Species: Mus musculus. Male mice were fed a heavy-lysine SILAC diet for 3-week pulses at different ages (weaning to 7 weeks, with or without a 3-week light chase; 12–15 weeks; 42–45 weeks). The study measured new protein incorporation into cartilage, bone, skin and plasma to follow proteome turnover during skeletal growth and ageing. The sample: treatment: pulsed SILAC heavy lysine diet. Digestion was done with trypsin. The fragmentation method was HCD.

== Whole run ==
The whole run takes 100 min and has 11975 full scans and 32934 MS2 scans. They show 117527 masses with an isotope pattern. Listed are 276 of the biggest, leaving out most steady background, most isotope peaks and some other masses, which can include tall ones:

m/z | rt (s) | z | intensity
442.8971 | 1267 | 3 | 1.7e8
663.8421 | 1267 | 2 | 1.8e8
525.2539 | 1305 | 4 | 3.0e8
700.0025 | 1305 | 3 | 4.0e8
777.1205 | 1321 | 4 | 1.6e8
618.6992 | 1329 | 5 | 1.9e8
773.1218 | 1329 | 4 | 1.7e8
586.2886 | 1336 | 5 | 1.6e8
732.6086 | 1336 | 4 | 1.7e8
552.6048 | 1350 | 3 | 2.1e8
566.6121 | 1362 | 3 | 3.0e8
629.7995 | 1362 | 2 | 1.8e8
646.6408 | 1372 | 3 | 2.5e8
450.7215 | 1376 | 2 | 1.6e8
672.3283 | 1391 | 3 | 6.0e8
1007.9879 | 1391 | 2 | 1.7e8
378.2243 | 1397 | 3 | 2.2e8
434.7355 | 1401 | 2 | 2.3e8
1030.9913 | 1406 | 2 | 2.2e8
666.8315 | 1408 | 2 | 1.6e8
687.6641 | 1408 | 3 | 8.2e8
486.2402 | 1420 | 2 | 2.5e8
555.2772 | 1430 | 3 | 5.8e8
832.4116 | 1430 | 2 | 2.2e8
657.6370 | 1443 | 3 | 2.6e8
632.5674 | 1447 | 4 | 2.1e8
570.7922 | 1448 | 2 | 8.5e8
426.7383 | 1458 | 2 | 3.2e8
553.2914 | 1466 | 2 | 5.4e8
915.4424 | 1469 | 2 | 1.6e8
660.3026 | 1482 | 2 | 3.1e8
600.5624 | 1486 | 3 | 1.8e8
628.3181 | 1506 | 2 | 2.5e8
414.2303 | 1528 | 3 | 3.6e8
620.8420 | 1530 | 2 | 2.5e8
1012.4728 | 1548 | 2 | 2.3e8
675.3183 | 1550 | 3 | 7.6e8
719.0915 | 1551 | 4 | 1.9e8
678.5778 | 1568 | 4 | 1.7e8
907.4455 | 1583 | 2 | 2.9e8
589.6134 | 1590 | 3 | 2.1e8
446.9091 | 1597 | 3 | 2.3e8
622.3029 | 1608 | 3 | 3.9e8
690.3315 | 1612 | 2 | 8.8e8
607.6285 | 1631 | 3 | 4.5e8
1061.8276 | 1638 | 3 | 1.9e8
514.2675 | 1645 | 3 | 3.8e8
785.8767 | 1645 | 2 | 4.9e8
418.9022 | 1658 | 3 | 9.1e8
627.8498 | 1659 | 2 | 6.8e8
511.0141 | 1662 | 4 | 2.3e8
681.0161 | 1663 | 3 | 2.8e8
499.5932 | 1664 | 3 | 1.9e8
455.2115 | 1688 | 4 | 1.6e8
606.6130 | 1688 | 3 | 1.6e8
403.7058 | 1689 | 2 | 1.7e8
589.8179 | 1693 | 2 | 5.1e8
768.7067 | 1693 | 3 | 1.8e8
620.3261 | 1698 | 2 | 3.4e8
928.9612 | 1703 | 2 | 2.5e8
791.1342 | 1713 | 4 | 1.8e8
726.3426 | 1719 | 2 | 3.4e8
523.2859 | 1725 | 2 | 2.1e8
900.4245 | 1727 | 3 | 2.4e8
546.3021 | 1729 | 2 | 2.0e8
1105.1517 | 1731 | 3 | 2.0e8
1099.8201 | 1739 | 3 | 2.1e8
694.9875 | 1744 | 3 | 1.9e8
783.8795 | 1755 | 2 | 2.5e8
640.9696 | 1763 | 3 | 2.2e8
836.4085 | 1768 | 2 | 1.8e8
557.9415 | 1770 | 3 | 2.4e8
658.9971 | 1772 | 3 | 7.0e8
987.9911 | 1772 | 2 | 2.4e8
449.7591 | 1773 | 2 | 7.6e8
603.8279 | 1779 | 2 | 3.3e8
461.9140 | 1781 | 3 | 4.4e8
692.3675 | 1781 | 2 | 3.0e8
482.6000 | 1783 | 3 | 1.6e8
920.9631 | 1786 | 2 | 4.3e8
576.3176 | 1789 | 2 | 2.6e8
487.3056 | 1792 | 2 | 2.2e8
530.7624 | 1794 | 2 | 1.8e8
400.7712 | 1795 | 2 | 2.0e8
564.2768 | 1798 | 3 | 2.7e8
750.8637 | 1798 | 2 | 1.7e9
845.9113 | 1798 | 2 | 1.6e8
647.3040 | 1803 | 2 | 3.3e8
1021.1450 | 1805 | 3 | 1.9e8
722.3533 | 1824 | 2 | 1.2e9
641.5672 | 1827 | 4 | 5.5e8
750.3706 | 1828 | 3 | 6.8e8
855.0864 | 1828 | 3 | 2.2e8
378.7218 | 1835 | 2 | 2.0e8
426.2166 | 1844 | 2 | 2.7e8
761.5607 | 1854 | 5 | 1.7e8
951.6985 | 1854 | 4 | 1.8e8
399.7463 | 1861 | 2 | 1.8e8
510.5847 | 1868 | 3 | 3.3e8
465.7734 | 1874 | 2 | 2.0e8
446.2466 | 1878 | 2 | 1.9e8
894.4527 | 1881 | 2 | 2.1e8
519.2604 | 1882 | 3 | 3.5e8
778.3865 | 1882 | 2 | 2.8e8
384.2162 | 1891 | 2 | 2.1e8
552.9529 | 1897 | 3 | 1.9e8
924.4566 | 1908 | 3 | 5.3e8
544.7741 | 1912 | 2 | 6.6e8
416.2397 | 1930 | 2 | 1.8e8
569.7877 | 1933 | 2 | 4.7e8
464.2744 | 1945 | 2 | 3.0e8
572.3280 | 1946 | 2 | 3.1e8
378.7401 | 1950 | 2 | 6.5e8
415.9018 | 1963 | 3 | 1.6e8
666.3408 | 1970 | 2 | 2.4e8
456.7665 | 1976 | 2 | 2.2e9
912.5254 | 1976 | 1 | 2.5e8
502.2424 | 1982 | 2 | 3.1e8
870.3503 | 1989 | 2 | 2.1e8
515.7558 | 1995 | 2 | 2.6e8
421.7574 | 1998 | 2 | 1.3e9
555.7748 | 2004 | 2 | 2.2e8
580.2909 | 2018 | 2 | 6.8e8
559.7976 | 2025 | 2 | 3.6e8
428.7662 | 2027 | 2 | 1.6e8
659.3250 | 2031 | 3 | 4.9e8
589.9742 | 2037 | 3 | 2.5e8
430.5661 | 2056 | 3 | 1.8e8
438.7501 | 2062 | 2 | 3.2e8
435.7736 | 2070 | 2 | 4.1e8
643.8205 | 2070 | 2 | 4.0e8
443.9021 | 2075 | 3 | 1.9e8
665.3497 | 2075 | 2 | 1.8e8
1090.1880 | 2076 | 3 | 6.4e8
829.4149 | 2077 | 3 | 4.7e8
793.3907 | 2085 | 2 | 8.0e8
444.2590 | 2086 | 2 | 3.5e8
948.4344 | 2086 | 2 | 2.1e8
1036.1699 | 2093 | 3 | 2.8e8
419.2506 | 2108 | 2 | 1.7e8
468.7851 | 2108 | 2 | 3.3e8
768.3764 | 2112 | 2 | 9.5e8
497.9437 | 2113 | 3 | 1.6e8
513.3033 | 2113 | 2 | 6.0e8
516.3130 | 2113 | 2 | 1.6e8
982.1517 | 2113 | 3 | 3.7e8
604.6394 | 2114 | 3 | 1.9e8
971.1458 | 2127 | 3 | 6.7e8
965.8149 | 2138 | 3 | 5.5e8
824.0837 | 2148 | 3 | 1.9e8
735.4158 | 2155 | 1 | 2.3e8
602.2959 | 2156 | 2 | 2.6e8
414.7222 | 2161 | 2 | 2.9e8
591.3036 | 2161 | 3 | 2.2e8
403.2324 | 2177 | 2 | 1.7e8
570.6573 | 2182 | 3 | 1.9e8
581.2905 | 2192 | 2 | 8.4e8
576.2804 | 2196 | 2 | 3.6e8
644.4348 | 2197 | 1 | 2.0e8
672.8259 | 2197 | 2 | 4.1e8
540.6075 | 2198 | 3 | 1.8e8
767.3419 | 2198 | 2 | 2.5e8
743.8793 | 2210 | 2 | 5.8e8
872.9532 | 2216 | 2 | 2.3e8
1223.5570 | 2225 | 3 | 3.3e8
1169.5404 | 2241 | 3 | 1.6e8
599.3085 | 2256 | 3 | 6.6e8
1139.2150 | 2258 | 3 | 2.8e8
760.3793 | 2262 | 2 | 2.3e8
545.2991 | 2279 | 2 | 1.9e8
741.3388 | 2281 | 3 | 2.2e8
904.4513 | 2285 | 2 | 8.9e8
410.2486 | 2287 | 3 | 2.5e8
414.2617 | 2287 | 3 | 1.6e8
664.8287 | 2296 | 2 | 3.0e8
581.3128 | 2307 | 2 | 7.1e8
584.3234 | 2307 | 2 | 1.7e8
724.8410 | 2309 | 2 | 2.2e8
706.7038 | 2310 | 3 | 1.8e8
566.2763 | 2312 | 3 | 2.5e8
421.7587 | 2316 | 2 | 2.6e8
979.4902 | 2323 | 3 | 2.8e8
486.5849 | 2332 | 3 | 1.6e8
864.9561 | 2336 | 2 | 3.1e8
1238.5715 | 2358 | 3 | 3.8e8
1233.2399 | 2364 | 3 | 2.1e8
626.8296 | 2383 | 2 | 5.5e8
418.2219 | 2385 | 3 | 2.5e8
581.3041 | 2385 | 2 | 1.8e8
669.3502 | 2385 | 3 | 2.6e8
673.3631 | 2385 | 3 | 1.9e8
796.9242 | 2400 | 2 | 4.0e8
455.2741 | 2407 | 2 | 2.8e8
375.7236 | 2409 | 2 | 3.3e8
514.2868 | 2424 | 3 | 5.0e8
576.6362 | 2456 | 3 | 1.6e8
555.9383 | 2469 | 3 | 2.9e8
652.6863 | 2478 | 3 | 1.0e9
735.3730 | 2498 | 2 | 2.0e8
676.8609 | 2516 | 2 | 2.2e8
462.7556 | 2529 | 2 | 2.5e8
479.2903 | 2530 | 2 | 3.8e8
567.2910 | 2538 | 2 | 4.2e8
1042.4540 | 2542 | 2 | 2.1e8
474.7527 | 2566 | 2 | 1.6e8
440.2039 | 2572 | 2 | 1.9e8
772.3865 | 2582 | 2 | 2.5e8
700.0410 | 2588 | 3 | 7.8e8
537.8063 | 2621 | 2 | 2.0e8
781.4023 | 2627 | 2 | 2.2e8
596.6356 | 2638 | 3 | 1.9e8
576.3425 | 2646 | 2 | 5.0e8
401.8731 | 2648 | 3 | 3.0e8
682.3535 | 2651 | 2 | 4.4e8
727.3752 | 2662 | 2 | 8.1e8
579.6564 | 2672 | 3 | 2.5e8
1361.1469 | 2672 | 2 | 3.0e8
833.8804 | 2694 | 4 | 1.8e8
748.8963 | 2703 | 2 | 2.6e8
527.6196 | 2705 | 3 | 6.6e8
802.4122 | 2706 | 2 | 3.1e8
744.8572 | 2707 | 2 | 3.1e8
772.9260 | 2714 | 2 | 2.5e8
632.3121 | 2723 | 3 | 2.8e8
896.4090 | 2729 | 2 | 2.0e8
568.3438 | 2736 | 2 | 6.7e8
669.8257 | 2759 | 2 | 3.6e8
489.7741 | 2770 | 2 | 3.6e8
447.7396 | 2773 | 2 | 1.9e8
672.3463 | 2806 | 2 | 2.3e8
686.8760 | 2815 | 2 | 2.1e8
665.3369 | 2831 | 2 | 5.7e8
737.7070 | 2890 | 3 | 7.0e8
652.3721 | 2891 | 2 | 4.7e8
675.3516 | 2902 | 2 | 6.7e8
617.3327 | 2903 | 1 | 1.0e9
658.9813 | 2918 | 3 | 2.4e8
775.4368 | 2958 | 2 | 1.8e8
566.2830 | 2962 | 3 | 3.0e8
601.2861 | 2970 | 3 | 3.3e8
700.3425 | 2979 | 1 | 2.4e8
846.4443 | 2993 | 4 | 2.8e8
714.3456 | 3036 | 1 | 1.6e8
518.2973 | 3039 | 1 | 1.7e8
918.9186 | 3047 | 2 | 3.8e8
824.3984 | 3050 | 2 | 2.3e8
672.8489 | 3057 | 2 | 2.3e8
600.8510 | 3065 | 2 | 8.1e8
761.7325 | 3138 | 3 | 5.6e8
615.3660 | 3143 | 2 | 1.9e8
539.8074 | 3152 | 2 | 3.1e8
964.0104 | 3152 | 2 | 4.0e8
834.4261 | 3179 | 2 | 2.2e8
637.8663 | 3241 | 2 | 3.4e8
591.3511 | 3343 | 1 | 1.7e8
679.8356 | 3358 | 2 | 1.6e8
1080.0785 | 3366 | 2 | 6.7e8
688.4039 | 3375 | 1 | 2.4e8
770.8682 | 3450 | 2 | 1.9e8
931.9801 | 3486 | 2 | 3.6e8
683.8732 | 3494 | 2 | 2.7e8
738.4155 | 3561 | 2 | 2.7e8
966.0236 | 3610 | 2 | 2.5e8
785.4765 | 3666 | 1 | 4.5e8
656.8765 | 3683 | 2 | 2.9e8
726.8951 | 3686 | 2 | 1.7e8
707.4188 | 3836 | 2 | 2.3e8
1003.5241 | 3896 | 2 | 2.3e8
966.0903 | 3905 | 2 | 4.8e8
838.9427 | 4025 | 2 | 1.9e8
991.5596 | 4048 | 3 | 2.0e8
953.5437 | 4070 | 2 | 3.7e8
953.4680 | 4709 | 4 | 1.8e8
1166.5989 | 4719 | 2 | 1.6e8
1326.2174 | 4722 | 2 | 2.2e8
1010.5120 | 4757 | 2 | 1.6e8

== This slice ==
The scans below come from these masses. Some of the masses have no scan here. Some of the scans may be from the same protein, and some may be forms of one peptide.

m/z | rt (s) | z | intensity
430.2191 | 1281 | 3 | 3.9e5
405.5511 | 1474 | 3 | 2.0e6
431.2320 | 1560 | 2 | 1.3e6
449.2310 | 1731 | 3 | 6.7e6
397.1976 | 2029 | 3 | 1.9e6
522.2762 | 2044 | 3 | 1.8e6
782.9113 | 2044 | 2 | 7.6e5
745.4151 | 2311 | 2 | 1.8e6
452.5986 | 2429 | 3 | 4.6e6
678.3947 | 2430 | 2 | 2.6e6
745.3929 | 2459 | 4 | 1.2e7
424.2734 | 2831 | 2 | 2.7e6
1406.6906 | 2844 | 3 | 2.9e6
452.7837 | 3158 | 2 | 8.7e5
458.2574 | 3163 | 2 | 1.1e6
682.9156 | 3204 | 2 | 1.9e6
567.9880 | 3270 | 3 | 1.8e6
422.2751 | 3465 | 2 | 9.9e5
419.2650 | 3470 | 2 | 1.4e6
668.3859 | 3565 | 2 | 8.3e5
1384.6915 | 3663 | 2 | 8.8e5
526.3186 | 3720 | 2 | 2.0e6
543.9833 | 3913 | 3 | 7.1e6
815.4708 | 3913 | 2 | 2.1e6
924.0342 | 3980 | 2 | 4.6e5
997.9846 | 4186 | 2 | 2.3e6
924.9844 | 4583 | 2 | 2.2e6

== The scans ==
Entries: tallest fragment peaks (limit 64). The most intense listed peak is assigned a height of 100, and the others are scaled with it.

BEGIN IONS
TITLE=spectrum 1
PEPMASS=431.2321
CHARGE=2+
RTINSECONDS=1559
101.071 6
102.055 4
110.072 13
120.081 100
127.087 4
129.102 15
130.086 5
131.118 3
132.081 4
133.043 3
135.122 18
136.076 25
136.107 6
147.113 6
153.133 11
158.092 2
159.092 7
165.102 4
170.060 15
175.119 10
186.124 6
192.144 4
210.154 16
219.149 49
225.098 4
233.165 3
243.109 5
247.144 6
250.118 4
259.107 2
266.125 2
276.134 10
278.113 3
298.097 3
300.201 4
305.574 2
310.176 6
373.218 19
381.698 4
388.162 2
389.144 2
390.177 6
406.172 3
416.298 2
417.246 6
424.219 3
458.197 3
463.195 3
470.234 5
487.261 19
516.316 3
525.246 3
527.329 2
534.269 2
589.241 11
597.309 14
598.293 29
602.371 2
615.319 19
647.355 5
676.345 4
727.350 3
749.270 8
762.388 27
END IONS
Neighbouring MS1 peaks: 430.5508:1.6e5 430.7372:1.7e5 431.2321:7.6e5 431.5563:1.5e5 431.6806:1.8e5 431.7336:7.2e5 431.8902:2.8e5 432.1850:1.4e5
Interpretation: VFQNYGK[+6.0201] (prob. 99%)
Peak annotations: imm(Q) (101.071), imm(F) (120.081), y1-18 (135.122), imm(Y) (136.076), y1-17 (136.107), y1 (153.133), y2-18 (192.144), y2 (210.154), a2 (219.149), int(QN) (243.109), b2 (247.144), int(NY-28) (250.118), int(FQ) (276.134), int(NY) (278.113), y3 (373.218), y6^2+ (381.698), int(FQN) (390.177), int(QNY) (406.172), int(QNYG) (463.195), y4-17 (470.234), y4 (487.261), y5-17 (598.293), y5 (615.319), y6 (762.388)

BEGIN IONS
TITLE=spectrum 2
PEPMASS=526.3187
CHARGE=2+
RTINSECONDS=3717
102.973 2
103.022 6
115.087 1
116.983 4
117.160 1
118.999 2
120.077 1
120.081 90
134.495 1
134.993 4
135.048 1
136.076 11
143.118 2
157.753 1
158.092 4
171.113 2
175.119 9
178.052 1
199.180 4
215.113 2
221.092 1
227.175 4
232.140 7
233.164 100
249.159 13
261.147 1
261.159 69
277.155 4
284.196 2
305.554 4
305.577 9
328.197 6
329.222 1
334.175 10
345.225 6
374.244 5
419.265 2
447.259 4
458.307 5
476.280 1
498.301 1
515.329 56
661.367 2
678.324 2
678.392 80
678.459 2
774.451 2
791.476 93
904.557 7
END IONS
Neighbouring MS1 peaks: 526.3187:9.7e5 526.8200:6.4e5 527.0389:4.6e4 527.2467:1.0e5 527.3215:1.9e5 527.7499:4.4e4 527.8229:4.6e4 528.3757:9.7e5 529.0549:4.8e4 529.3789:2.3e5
Interpretation: FLLYGLLGR (prob. 99%)
Peak annotations: imm(F) (120.081), imm(Y) (136.076), int(GL-28) (143.118), y1-17 (158.092), int(GL) (171.113), y1 (175.119), int(LL-28) (199.180), y2-17 (215.113), int(YG) (221.092), int(LL) (227.175), y2 (232.140), a2 (233.164), int(LY-28) (249.159), b2 (261.159), int(LY) (277.155), int(GLL) (284.196), y3-17 (328.197), int(LYG) (334.175), y3 (345.225), b3 (374.244), int(LLYG) (447.259), y4 (458.307), y5-17 (498.301), y5 (515.329), y6-17 (661.367), y6 (678.392), y7-17 (774.451), y7 (791.476), y8 (904.557)

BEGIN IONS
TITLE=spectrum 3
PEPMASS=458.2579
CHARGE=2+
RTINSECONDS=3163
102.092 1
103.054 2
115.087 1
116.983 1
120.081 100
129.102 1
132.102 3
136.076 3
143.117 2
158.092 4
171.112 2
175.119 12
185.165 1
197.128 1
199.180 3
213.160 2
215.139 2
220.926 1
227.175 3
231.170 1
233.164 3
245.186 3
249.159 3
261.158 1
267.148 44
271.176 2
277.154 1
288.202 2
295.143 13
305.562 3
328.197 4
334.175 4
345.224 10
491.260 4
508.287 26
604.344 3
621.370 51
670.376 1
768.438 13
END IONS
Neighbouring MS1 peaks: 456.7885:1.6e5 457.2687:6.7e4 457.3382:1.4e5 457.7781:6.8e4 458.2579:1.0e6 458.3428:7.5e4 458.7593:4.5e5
Interpretation: FFLYGLR (prob. 99%)
Peak annotations: imm(F) (120.081), imm(Y) (136.076), int(GL-28) (143.117), y1-17 (158.092), int(GL) (171.112), y1 (175.119), int(FL-28) (233.164), int(LY-28) (249.159), int(FL) (261.158), a2 (267.148), y2-17 (271.176), int(LY) (277.154), y2 (288.202), b2 (295.143), y3-17 (328.197), int(LYG) (334.175), y3 (345.224), y4-17 (491.260), y4 (508.287), y5-17 (604.344), y5 (621.370), y6 (768.438)

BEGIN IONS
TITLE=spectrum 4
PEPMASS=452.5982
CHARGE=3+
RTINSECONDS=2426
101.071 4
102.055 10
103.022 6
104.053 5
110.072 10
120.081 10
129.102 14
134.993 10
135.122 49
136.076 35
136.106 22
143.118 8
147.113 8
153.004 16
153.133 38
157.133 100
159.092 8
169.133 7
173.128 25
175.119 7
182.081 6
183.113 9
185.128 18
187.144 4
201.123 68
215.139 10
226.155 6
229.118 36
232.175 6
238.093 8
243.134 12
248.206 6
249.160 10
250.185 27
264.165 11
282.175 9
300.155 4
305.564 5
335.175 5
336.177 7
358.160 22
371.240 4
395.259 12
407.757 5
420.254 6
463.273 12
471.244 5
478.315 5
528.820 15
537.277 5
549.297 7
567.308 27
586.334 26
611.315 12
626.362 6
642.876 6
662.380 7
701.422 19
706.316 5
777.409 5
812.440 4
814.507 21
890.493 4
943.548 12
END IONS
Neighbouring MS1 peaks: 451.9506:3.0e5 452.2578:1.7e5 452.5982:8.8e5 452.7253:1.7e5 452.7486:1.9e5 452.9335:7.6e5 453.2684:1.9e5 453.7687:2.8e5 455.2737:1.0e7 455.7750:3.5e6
Interpretation: ALDLELK[+6.0201]GDIEK[+6.0201] (prob. 99%)
Peak annotations: imm(E) (102.055), y1-18 (135.122), y1-17 (136.106), y1 (153.133), a2 (157.133), b2 (185.128), y2-18 (264.165), y2 (282.175), b3 (300.155), int(DLE) (358.160), y3 (395.259), y7^2+ (407.757), int(LK[+6.0201]GD) (420.254), y8-18^2+ (463.273), int(LDLE) (471.244), y9^2+ (528.820), y5-18 (549.297), y5 (567.308), y10^2+ (586.334), y11^2+ (642.876), y6 (701.422), y7 (814.507), y8 (943.548)

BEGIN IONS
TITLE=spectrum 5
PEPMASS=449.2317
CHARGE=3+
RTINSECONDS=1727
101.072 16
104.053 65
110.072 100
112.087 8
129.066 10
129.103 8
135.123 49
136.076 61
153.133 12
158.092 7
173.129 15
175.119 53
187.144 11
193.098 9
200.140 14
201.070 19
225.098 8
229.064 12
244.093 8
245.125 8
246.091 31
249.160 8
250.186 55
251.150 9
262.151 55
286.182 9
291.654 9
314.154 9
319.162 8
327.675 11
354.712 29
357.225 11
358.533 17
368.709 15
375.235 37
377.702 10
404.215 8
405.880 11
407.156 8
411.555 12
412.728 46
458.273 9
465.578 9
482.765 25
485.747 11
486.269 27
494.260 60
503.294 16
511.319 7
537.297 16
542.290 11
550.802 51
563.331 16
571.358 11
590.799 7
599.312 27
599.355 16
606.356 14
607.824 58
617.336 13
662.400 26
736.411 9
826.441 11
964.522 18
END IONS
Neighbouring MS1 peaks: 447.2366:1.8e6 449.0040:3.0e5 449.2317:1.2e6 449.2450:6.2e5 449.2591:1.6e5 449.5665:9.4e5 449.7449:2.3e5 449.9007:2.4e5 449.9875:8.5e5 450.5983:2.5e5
Interpretation: MNLYGLHEGRR (prob. 99%)
Peak annotations: imm(M) (104.053), imm(H) (110.072), imm(R-17) (112.087), imm(Y) (136.076), y1-17 (158.092), y1 (175.119), b2-17 (229.064), b2 (246.091), int(LH) (251.150), y5-17^2+ (319.162), y5^2+ (327.675), y7-17^2+ (404.215), y7^2+ (412.728), y8-17^2+ (485.747), y8^2+ (494.260), y9-17^2+ (542.290), y9^2+ (550.802), y10-17^2+ (599.312), y10^2+ (607.824)

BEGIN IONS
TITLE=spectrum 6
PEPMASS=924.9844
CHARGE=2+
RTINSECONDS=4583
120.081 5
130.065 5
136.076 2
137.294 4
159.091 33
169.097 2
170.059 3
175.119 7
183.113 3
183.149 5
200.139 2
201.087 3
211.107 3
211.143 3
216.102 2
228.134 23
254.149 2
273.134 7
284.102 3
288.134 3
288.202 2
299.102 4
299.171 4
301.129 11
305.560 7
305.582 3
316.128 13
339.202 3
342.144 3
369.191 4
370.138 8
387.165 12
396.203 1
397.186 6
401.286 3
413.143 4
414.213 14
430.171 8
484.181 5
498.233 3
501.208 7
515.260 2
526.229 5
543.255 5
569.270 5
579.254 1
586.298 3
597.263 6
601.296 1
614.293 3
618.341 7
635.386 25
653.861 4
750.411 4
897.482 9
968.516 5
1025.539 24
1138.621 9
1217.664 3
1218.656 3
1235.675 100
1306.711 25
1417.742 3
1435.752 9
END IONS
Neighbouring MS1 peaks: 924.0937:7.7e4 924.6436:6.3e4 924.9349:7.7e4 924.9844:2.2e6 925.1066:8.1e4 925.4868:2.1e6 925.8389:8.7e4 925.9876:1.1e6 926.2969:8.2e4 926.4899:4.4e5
Interpretation: LNWEAPLGAFDSFLLR (prob. 99%)
Peak annotations: imm(F) (120.081), imm(W) (159.091), int(AP) (169.097), y1 (175.119), int(PL-28) (183.149), a2 (200.139), int(EA) (201.087), b2-17 (211.107), int(PL) (211.143), b2 (228.134), int(NW-28) (273.134), int(WE-28) (288.134), y2 (288.202), int(NW) (301.129), int(WE) (316.128), int(APLG) (339.202), int(WEA) (387.165), b3-18 (396.203), b3-17 (397.186), y3 (401.286), b3 (414.213), int(NWE) (430.171), int(NWEA) (501.208), a4 (515.260), b4-17 (526.229), b4 (543.255), a5 (586.298), b5-17 (597.263), int(PLGAFD) (601.296), b5 (614.293), y11^2+ (618.341), y5 (635.386), y12^2+ (653.861), y6 (750.411), y7 (897.482), y8 (968.516), y9 (1025.539), y10 (1138.621), y11-18 (1217.664), y11-17 (1218.656), y11 (1235.675), y12 (1306.711), y13-18 (1417.742), y13 (1435.752)

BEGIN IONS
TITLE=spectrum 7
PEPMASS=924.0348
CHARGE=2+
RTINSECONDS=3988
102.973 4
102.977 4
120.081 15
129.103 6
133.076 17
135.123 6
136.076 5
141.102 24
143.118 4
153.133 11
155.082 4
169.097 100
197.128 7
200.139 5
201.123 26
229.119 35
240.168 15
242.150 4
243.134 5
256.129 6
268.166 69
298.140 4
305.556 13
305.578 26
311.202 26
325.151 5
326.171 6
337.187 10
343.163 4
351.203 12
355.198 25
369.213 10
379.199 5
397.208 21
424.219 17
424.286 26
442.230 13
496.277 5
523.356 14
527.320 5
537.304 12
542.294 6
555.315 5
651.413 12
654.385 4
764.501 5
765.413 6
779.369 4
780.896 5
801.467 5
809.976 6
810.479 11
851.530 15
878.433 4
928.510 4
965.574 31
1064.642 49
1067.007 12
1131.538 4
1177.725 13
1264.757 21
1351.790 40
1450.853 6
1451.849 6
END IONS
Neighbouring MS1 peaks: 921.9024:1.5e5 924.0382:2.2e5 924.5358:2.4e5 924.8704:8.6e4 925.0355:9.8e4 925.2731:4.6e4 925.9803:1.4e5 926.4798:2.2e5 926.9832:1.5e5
Interpretation: VEPAVSSIVNSIQVLASK[+6.0201] (prob. 99%)
Peak annotations: y1-18 (135.123), int(PA-28) (141.102), y1 (153.133), int(PA) (169.097), a2 (201.123), b2 (229.119), y2 (240.168), int(IQ) (242.150), int(PAV) (268.166), int(EPA) (298.140), y3 (311.202), b3 (326.171), int(PAVS) (355.198), a4 (369.213), b4-18 (379.199), b4 (397.208), y4 (424.286), int(PAVSS) (442.230), b5 (496.277), y5 (523.356), int(PAVSSI) (555.315), y6 (651.413), y7 (764.501), b8-18 (765.413), y16-17^2+ (801.467), y16^2+ (809.976), y16^2+ M+1 (810.479), y8 (851.530), y9 (965.574), y10 (1064.642), y11 (1177.725), y12 (1264.757), y13 (1351.790), y14 (1450.853), y14 M+1 (1451.849)

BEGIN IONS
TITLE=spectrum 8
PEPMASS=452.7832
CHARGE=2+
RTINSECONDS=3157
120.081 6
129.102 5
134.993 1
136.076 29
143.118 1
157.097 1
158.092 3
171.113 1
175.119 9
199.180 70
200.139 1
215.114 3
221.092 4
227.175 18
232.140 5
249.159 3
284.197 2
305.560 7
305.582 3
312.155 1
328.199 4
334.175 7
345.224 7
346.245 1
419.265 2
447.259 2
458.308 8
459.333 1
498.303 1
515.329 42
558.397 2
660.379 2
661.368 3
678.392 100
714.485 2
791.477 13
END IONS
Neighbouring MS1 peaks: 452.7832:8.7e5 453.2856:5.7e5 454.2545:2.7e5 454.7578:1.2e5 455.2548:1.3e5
Relative to scan 2, the neutral mass is about 147.07 Da lighter. Shared peaks include scan 2's y1, y2, y3, y4, y5, y6 and y7. Shifted by that mass: that scan's b3 to 227.175 (b2 here).
Interpretation: LLYGLLGR (prob. 99%)
Peak annotations: imm(Y) (136.076), int(GL-28) (143.118), y1-17 (158.092), int(GL) (171.113), y1 (175.119), a2 (199.180), y2-17 (215.114), int(YG) (221.092), b2 (227.175), y2 (232.140), int(GLL) (284.197), y3-17 (328.199), int(LYG) (334.175), y3 (345.224), a4 (419.265), b4 (447.259), y4 (458.308), y5-17 (498.303), y5 (515.329), y6-17 (661.368), y6 (678.392), y7 (791.477)

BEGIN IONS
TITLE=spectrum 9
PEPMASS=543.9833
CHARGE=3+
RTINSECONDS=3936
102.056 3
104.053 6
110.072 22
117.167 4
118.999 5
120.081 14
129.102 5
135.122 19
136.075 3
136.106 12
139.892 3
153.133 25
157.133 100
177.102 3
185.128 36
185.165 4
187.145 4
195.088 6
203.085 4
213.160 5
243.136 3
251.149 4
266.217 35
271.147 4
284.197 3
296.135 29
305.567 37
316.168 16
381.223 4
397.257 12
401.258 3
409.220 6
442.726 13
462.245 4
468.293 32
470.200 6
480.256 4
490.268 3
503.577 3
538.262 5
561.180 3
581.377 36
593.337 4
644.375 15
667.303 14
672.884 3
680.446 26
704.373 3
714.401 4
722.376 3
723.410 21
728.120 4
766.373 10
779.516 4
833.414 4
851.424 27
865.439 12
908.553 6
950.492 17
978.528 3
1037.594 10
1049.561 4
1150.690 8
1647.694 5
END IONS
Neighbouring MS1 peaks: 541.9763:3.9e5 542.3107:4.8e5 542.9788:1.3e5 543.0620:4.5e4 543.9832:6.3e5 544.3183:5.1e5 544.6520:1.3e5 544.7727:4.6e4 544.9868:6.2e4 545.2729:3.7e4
Interpretation: ALTGHLEEVVLAMLK[+6.0201] (prob. 99%)
Peak annotations: imm(E) (102.056), imm(M) (104.053), imm(H) (110.072), y1-18 (135.122), y1-17 (136.106), y1 (153.133), a2 (157.133), b2 (185.128), int(VL-28) (185.165), int(GH) (195.088), int(AM) (203.085), int(VL) (213.160), int(HL) (251.149), y2 (266.217), int(VLA) (284.197), int(TGH) (296.135), int(LAM) (316.168), y3 (397.257), int(LTGH) (409.220), b5-18 (462.245), y4 (468.293), b5 (480.256), y5 (581.377), b6 (593.337), y11^2+ (644.375), y12^2+ (672.884), y6 (680.446), b7-18 (704.373), y13-18^2+ (714.401), b7 (722.376), y13^2+ (723.410), y7 (779.516), b8-18 (833.414), b8 (851.424), y8 (908.553), b9 (950.492), y9 (1037.594), b10 (1049.561), y10 (1150.690)

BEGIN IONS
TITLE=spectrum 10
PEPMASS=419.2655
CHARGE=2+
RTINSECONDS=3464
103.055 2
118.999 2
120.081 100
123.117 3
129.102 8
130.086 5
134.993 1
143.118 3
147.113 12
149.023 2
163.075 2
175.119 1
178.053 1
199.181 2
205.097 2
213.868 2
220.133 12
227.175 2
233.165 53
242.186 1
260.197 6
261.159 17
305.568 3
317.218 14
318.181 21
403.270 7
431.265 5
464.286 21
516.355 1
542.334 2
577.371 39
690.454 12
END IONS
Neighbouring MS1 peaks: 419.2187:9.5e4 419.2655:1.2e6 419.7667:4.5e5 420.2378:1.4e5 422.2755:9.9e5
Interpretation: FLLFGLK (prob. 99%)
Peak annotations: imm(F) (120.081), y1-18 (129.102), y1-17 (130.086), y1 (147.113), int(LL-28) (199.181), int(FG) (205.097), int(LL) (227.175), a2 (233.165), y2-18 (242.186), y2 (260.197), b2 (261.159), y3 (317.218), int(LFG) (318.181), int(LLFG) (431.265), y4 (464.286), y5 (577.371), y6 (690.454)

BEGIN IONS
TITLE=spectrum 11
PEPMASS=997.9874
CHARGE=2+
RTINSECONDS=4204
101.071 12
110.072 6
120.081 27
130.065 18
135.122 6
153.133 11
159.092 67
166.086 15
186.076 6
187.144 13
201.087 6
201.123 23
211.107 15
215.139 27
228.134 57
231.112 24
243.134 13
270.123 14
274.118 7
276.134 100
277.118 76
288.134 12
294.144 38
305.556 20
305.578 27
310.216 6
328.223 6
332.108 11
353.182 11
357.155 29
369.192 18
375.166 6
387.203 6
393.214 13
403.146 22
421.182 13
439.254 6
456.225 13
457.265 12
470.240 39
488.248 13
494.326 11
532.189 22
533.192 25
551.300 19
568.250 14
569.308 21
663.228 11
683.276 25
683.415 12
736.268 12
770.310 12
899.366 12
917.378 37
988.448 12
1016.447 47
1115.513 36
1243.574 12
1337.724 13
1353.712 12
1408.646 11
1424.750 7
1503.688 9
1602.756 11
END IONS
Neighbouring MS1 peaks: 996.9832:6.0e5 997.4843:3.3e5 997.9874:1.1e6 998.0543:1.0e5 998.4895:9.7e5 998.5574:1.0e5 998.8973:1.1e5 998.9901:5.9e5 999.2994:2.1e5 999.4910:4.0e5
Interpretation: LSWTVPEGHFDSFVVQF (prob. 99%)
Peak annotations: imm(Q) (101.071), imm(H) (110.072), imm(F) (120.081), imm(W) (159.092), y1 (166.086), b2 (201.123), y2-18 (276.134), y2-17 (277.118), y2 (294.144), int(SWT-18) (357.155), b3-18 (369.192), int(SWT) (375.166), b3 (387.203), y3 (393.214), int(PEGH) (421.182), b4-18 (470.240), b4 (488.248), int(PEGHF) (568.250), b5-18 (569.308), int(PEGHFD) (683.276), y12 (1408.646), b13 (1503.688), b14 (1602.756)

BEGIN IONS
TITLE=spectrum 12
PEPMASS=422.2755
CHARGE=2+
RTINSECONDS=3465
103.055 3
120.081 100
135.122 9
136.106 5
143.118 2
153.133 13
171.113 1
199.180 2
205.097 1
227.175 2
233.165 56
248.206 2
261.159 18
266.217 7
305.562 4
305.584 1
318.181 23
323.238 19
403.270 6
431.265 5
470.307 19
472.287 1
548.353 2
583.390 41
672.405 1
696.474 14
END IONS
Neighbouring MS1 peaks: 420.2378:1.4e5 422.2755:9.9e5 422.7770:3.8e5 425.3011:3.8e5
Relative to scan 10, this peptide measures about 6.02 Da heavier. Recurring here: that scan's b2. Shifted by that mass: scan 10's y1 to 153.133, y2 to 266.217, y3 to 323.238, y4 to 470.307, y5 to 583.390.
Interpretation: FLLFGLK[+6.0201] (prob. 99%)
Peak annotations: imm(F) (120.081), y1-18 (135.122), y1-17 (136.106), int(GL-28) (143.118), y1 (153.133), int(GL) (171.113), int(LL-28) (199.180), int(FG) (205.097), int(LL) (227.175), a2 (233.165), y2-18 (248.206), b2 (261.159), y2 (266.217), int(LFG) (318.181), y3 (323.238), int(LLFG) (431.265), y4 (470.307), y5 (583.390), y6 (696.474)

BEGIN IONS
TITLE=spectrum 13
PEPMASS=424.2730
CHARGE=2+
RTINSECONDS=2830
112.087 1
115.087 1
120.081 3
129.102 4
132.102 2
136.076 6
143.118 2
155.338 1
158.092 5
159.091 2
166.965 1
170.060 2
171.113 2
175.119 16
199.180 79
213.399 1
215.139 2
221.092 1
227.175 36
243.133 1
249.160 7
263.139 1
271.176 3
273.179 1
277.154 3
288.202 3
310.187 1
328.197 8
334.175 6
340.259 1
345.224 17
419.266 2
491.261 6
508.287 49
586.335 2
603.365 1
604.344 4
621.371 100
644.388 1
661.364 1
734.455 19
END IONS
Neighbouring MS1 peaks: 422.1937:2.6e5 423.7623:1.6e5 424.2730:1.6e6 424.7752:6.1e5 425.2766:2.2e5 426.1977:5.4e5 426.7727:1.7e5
Interpretation: LLLYGLR (prob. 99%)
Peak annotations: imm(R-17) (112.087), imm(Y) (136.076), int(GL-28) (143.118), y1-17 (158.092), int(GL) (171.113), y1 (175.119), a2 (199.180), int(YG) (221.092), b2 (227.175), int(LY-28) (249.160), y2-17 (271.176), int(LY) (277.154), y2 (288.202), y3-17 (328.197), int(LYG) (334.175), b3 (340.259), y3 (345.224), y4-17 (491.261), y4 (508.287), y5-17 (604.344), y5 (621.371), y6 (734.455)

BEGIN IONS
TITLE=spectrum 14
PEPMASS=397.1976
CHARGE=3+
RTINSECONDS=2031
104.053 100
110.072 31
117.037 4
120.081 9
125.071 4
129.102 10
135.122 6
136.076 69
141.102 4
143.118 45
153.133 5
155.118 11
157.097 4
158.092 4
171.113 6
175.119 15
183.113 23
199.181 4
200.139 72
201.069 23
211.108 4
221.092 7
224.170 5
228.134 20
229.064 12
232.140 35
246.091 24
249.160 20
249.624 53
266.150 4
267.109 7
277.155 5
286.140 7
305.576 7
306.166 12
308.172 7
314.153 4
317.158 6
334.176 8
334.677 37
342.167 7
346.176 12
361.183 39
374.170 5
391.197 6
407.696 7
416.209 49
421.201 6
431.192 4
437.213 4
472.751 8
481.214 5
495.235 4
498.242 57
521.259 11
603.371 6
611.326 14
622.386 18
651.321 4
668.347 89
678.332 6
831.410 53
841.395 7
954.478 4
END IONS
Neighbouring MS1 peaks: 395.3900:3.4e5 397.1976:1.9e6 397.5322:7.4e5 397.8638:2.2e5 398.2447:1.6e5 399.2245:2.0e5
Against scan 5, this peptide measures about 156.10 Da lighter. The peaks in common include scan 5's b2 and y1. Moved by the same mass, divided by the ion's charge: scan 5's y5^2+ to 249.624 (y4^2+ here), y7^2+ to 334.677 (y6^2+ here), y8^2+ to 416.209 (y7^2+ here), y9^2+ to 472.751 (y8^2+ here).
Interpretation: MNLYGLHEGR (prob. 99%)
Peak annotations: imm(M) (104.053), imm(H) (110.072), imm(Y) (136.076), int(GL-28) (143.118), y1-17 (158.092), int(GL) (171.113), y1 (175.119), int(NL-28) (200.139), int(YG) (221.092), int(NL) (228.134), b2-17 (229.064), y2 (232.140), b2 (246.091), int(LY-28) (249.160), y4^2+ (249.624), int(HE) (267.109), int(LY) (277.155), y5^2+ (306.166), int(GLH) (308.172), int(LYG) (334.176), y6^2+ (334.677), y3 (361.183), p-18^3+ (391.197), y7-17^2+ (407.696), y7^2+ (416.209), int(GLHE) (437.213), y8^2+ (472.751), y4-17 (481.214), y4 (498.242), y9-17^2+ (521.259), y5 (611.326), y6-17 (651.321), y6 (668.347), y7 (831.410)

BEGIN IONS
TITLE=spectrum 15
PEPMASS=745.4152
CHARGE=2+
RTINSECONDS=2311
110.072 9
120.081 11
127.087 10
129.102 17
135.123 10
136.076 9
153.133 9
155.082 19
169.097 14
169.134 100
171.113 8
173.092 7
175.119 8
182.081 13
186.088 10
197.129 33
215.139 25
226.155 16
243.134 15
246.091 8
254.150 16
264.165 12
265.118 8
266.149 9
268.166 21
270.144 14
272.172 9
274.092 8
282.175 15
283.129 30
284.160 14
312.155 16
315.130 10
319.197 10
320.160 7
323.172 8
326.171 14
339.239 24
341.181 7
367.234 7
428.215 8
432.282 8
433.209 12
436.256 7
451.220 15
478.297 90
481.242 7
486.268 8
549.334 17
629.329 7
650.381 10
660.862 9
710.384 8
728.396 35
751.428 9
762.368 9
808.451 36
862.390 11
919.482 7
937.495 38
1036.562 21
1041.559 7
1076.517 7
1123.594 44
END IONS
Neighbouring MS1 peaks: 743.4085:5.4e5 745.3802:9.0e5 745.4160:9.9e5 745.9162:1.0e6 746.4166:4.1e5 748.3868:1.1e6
Interpretation: LGPVSVEGTTAPVEK[+6.0201] (prob. 99%)
Peak annotations: y1-18 (135.123), y1 (153.133), b2 (171.113), int(GPV) (254.150), y2-18 (264.165), int(PVS-18) (266.149), b3 (268.166), int(TAP) (270.144), y2 (282.175), int(PVS) (284.160), int(PVE) (326.171), a4 (339.239), int(GPVS) (341.181), b4 (367.234), b5-18 (436.256), y4 (478.297), y5 (549.334), y6 (650.381), y7 (751.428), y8 (808.451), y9-18 (919.482), y9 (937.495), y10 (1036.562), y11 (1123.594)

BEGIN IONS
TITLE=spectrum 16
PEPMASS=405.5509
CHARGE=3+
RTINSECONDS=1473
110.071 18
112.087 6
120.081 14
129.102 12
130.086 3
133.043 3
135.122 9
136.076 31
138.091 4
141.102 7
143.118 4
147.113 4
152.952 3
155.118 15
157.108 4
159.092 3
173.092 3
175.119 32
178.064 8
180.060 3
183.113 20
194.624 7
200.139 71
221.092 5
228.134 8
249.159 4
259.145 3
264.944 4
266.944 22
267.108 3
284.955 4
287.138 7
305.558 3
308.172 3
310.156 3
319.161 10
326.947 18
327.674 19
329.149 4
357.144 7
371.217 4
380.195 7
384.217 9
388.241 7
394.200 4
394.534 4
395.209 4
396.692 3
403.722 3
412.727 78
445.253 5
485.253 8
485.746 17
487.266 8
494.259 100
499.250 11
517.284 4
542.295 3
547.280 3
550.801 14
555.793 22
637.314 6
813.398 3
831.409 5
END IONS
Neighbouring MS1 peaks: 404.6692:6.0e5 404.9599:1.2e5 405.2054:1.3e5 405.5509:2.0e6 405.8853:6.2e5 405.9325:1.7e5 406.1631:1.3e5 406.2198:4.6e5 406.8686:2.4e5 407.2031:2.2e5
Against scan 5, the neutral mass is about 131.04 Da lighter. Recurring here: scan 5's y1, y5^2+, y7^2+, y8^2+ and y9^2+.
Interpretation: NLYGLHEGRR (prob. 99%)
Peak annotations: imm(H) (110.071), imm(R-17) (112.087), imm(Y) (136.076), y1-18 (157.108), y1 (175.119), y3^2+ (194.624), a2 (200.139), int(YG) (221.092), b2 (228.134), y4^2+ (259.145), int(HE) (267.108), int(GLH) (308.172), y5-17^2+ (319.161), y5^2+ (327.674), y3-17 (371.217), int(LHE) (380.195), y6^2+ (384.217), y3 (388.241), y7-18^2+ (403.722), y7^2+ (412.727), y8-18^2+ (485.253), y8-17^2+ (485.746), y8^2+ (494.259), y4 (517.284), y9^2+ (550.801), y5-17 (637.314)

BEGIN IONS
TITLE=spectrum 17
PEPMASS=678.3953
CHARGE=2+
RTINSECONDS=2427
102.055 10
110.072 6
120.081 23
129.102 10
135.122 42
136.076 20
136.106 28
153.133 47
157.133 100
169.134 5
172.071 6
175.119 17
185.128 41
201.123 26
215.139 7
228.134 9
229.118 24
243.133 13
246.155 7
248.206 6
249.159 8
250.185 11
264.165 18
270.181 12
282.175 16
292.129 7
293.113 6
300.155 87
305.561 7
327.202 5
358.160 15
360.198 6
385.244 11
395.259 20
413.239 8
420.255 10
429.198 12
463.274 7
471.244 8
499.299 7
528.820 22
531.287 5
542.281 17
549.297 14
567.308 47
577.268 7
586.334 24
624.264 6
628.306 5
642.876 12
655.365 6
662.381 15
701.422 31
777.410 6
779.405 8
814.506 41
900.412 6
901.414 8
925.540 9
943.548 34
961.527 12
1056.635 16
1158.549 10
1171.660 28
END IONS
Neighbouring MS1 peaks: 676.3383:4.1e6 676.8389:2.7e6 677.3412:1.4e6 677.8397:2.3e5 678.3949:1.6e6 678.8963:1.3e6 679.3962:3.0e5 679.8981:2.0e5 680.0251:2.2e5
The same neutral mass as scan 4, in a different charge state and at about the same time. Recurring here: that scan's y3, y5, y6, y7, y8, y9^2+, y10^2+ and y11^2+.
Interpretation: ALDLELK[+6.0201]GDIEK[+6.0201] (prob. 99%)
Peak annotations: imm(E) (102.055), y1-18 (135.122), y1-17 (136.106), y1 (153.133), a2 (157.133), b2 (185.128), int(LD-28) (201.123), int(LE-28) (215.139), int(LD) (229.118), int(LE) (243.133), int(LK[+6.0201]) (248.206), y2-18 (264.165), y2 (282.175), b3 (300.155), int(DLE) (358.160), a4 (385.244), y3 (395.259), b4 (413.239), int(LK[+6.0201]GD) (420.255), y8-18^2+ (463.274), int(LDLE) (471.244), y9^2+ (528.820), b5 (542.281), y5-18 (549.297), y5 (567.308), y10^2+ (586.334), y11^2+ (642.876), b6 (655.365), y6 (701.422), y7 (814.506), y8-18 (925.540), y8 (943.548), b9 (961.527), y9 (1056.635), y10 (1171.660)

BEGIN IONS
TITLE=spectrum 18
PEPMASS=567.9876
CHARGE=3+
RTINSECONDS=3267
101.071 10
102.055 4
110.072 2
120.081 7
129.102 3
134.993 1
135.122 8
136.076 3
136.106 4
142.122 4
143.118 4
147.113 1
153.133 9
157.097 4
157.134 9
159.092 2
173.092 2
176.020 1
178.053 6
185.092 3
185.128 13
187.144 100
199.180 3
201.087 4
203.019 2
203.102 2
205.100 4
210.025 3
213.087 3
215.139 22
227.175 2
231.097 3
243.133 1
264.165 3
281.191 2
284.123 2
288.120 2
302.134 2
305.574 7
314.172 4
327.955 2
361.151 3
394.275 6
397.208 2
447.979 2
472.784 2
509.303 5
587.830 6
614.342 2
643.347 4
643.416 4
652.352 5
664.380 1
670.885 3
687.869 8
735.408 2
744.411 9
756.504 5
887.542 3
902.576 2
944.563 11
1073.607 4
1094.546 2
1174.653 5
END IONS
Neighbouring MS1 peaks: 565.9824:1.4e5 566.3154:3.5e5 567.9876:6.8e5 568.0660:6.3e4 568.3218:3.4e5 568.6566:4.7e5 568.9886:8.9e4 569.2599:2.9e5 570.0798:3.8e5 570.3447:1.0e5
Interpretation: TILAETEGMLK[+6.0201]DLQK[+6.0201] (prob. 99%)
Peak annotations: imm(Q) (101.071), imm(E) (102.055), y1-18 (135.122), y1-17 (136.106), y1 (153.133), int(LA-28) (157.134), int(AE-28) (173.092), int(LA) (185.128), a2 (187.144), int(IL-28) (199.180), int(AE) (201.087), int(ET-28) (203.102), int(ET-18) (213.087), b2 (215.139), int(IL) (227.175), int(ET) (231.097), y2-17 (264.165), y2 (281.191), int(AET-18) (284.123), int(TEG) (288.120), int(AET) (302.134), int(LAE) (314.172), y3 (394.275), y8^2+ (472.784), y4 (509.303), y10^2+ (587.830), y11-18^2+ (643.347), y5 (643.416), y11^2+ (652.352), y12^2+ (687.869), y13-18^2+ (735.408), y13^2+ (744.411), y6 (756.504), y7 (887.542), y8 (944.563), y9 (1073.607), y10 (1174.653)

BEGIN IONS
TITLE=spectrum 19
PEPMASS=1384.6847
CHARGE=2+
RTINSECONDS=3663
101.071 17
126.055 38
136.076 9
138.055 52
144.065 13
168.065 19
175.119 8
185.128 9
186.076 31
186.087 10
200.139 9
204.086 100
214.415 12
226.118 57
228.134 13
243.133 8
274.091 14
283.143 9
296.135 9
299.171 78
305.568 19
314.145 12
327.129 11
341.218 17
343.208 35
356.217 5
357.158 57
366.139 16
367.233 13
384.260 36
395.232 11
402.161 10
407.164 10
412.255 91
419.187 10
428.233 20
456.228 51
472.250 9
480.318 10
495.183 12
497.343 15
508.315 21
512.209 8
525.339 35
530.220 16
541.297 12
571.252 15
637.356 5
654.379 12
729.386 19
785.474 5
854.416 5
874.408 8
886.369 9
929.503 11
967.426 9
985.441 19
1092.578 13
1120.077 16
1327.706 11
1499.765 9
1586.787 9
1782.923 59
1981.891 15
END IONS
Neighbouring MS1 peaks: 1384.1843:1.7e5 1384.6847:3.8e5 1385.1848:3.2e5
Interpretation: DTQGQPQMVPVSGDLGEVTVSGLEPAR via the M+1 peak (prob. 90%)
Peak annotations: imm(Q) (101.071), y1 (175.119), b3-18 (327.129), y3 (343.208), b4 (402.161), y4 (472.250), b5-18 (512.209), b5 (530.220), y7 (729.386), b8 (886.369), y9 (929.503), b9-18 (967.426), b9 (985.441), y13 (1327.706), y15 (1499.765), y16 (1586.787), y18 (1782.923)

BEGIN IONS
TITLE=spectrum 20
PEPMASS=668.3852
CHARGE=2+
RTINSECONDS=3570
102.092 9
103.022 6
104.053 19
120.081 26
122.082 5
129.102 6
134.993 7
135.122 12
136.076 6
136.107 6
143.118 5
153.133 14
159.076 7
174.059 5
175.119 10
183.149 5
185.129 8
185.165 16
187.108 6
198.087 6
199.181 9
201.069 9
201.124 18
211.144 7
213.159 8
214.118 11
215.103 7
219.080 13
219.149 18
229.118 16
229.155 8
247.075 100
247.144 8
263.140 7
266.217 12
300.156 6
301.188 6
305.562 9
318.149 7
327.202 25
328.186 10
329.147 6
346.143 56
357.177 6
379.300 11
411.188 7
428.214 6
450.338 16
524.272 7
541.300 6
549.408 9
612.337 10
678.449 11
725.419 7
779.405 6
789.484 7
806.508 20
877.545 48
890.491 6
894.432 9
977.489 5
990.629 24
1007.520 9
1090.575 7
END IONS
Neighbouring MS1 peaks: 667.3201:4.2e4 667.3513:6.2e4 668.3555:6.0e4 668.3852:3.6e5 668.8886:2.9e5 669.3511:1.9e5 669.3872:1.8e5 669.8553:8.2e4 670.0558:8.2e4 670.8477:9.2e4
Interpretation: MDVLAQEVALLK[+6.0201] (prob. 99%)
Peak annotations: imm(M) (104.053), y1-18 (135.122), y1-17 (136.107), y1 (153.133), int(LA) (185.129), int(VL-28) (185.165), int(DV-28) (187.108), int(EV-28) (201.124), int(VL) (213.159), int(DV) (215.103), a2 (219.080), int(EV) (229.118), b2 (247.075), y2 (266.217), int(EVA) (300.156), a3 (318.149), int(DVL) (328.186), int(AQE) (329.147), b3 (346.143), int(QEV) (357.177), y3 (379.300), int(AQEV) (428.214), y4 (450.338), y5 (549.408), y6 (678.449), y7-17 (789.484), y7 (806.508), y8 (877.545), y9 (990.629)

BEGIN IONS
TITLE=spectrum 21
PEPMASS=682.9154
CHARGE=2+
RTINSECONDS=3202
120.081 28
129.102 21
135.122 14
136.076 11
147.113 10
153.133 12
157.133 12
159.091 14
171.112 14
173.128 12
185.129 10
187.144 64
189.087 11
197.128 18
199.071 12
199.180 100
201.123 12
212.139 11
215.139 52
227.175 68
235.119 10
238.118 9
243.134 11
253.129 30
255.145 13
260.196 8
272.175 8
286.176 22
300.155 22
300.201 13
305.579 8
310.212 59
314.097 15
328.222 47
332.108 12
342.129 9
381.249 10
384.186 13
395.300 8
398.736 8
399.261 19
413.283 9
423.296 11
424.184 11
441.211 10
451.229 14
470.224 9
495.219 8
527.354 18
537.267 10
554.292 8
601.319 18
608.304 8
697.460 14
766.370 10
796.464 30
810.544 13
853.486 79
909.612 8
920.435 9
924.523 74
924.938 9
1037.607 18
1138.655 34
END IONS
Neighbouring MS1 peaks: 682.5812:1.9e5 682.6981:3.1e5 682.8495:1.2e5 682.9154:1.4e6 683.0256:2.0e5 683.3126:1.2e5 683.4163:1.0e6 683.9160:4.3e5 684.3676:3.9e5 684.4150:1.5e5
Interpretation: IITLAGPTNAIFK[+6.0201] (prob. 99%)
Peak annotations: imm(F) (120.081), y1-18 (135.122), y1 (153.133), int(LA-28) (157.133), int(LA) (185.129), int(IT-28) (187.144), int(IT-18) (197.128), a2 (199.180), int(IT) (215.139), b2 (227.175), int(TLA) (286.176), y2 (300.201), b3-18 (310.212), b3 (328.222), int(PTNA) (384.186), y7^2+ (398.736), int(ITLA) (399.261), y3 (413.283), b4-18 (423.296), y7 (796.464), y8 (853.486), y9 (924.523), y10 (1037.607), y11 (1138.655)

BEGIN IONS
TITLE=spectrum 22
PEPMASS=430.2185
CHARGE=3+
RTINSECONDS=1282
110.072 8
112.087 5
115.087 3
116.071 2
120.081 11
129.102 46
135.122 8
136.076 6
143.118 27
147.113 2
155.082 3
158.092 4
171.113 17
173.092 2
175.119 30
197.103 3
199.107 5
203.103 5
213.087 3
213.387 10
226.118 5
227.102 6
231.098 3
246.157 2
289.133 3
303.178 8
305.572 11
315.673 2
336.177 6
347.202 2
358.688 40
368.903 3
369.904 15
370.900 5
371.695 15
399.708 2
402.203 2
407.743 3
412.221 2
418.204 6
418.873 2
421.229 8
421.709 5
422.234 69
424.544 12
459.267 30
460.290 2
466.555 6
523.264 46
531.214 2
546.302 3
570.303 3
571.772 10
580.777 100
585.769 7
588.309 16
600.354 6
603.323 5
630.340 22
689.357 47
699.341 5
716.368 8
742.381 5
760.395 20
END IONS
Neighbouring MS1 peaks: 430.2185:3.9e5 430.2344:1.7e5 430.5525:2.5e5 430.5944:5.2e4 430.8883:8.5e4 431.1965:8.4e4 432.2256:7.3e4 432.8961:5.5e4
Interpretation: KDSDGRPQVMR (prob. 99%)
Peak annotations: imm(R-17) (112.087), y1-17 (158.092), y1 (175.119), b2-18 (226.118), b2-17 (227.102), y2-17 (289.133), y5^2+ (315.673), y7^2+ (422.234), p-17^3+ (424.544), y9^2+ (523.264), y10-18^2+ (571.772), y10^2+ (580.777), y5 (630.340)

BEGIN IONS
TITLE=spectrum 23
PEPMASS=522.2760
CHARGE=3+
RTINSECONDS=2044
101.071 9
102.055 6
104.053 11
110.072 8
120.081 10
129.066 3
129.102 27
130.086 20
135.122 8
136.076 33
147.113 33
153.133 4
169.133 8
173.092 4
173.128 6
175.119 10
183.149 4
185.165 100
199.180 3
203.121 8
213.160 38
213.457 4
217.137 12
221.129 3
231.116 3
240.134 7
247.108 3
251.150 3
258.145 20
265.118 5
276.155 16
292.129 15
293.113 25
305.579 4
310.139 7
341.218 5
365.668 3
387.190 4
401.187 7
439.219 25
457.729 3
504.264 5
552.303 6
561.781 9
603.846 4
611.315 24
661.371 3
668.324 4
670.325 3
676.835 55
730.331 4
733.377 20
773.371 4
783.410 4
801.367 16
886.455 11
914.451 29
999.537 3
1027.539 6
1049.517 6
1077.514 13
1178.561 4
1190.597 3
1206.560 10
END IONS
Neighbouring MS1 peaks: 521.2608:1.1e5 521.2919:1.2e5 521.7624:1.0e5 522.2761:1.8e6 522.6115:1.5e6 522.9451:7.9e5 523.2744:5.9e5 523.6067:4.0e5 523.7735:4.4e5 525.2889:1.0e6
Interpretation: VLMVDRNNAIYEK (prob. 99%)
Peak annotations: imm(E) (102.055), imm(M) (104.053), y1-18 (129.102), y1-17 (130.086), imm(Y) (136.076), y1 (147.113), a2 (185.165), int(MV-28) (203.121), b2 (213.160), int(MV) (231.116), y2-18 (258.145), int(YE-28) (265.118), y2 (276.155), int(YE) (293.113), y3 (439.219), y8^2+ (504.264), y4 (552.303), y9^2+ (561.781), y10^2+ (611.315), y11-17^2+ (668.324), y11^2+ (676.835), y12^2+ (733.377)

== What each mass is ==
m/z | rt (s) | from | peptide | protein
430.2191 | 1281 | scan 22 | KDSDGRPQVMR | Tnxb
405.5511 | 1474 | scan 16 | NLYGLHEGRR | Tnxb
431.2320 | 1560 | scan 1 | VFQNYGK[+6.0201] | Anxa1
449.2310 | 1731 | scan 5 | MNLYGLHEGRR | Tnxb
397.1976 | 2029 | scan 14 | MNLYGLHEGR | Tnxb
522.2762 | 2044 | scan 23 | VLMVDRNNAIYEK | Tgfb1
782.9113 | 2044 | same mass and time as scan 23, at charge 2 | VLMVDRNNAIYEK | Tgfb1
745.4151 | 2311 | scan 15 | LGPVSVEGTTAPVEK[+6.0201] | Tnxb
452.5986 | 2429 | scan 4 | ALDLELK[+6.0201]GDIEK[+6.0201] | Anxa1
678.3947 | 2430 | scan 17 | ALDLELK[+6.0201]GDIEK[+6.0201] | Anxa1
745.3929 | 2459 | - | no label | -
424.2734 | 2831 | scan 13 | LLLYGLR | Tnxb
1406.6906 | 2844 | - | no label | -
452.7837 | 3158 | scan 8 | LLYGLLGR | Tnxb
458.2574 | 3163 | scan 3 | FFLYGLR | Tnxb
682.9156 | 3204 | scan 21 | IITLAGPTNAIFK[+6.0201] | Pcbp2
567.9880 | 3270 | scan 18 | TILAETEGMLK[+6.0201]DLQK[+6.0201] | Rrbp1
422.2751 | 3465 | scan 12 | FLLFGLK[+6.0201] | Tnxb
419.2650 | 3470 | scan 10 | FLLFGLK | Tnxb
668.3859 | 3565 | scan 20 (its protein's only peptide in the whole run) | MDVLAQEVALLK[+6.0201] | Clec3b (rests on one peptide)
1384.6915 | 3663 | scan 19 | DTQGQPQMVPVSGDLGEVTVSGLEPAR via the M+1 peak | Tnxb
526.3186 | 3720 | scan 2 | FLLYGLLGR | Tnxb
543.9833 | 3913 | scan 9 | ALTGHLEEVVLAMLK[+6.0201] | Anxa1
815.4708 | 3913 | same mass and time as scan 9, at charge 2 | ALTGHLEEVVLAMLK[+6.0201] | Anxa1
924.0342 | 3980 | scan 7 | VEPAVSSIVNSIQVLASK[+6.0201] | Rrbp1
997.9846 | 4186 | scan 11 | LSWTVPEGHFDSFVVQF | Tnxb
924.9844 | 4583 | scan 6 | LNWEAPLGAFDSFLLR | Tnxb

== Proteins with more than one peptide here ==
- Scans 1, 4, 9 and 17: 3 peptides of Annexin A1 (Anxa1, P10107). These scans cover residues 99-113, 236-242 and 251-262 of its 346 residues.
- Scans 2, 3, 5, 6, 8, 10, 11, 12, 13, 14, 15, 16, 19 and 22: 13 peptides of Tenascin XB (Tnxb, A0A5F8MPH8). These scans cover residues 2015-2031, 2062-2070, 2159-2165, 2452-2462, 2483-2493, 3414-3440, 3444-3450, 3548-3562, 3734-3740 and 3785-3800 of its 4356 residues.
- Scans 7 and 18: 2 peptides of Ribosome-binding protein 1 (Rrbp1, Q99PL5). These scans cover residues 149-166 and 1332-1346 of its 1605 residues.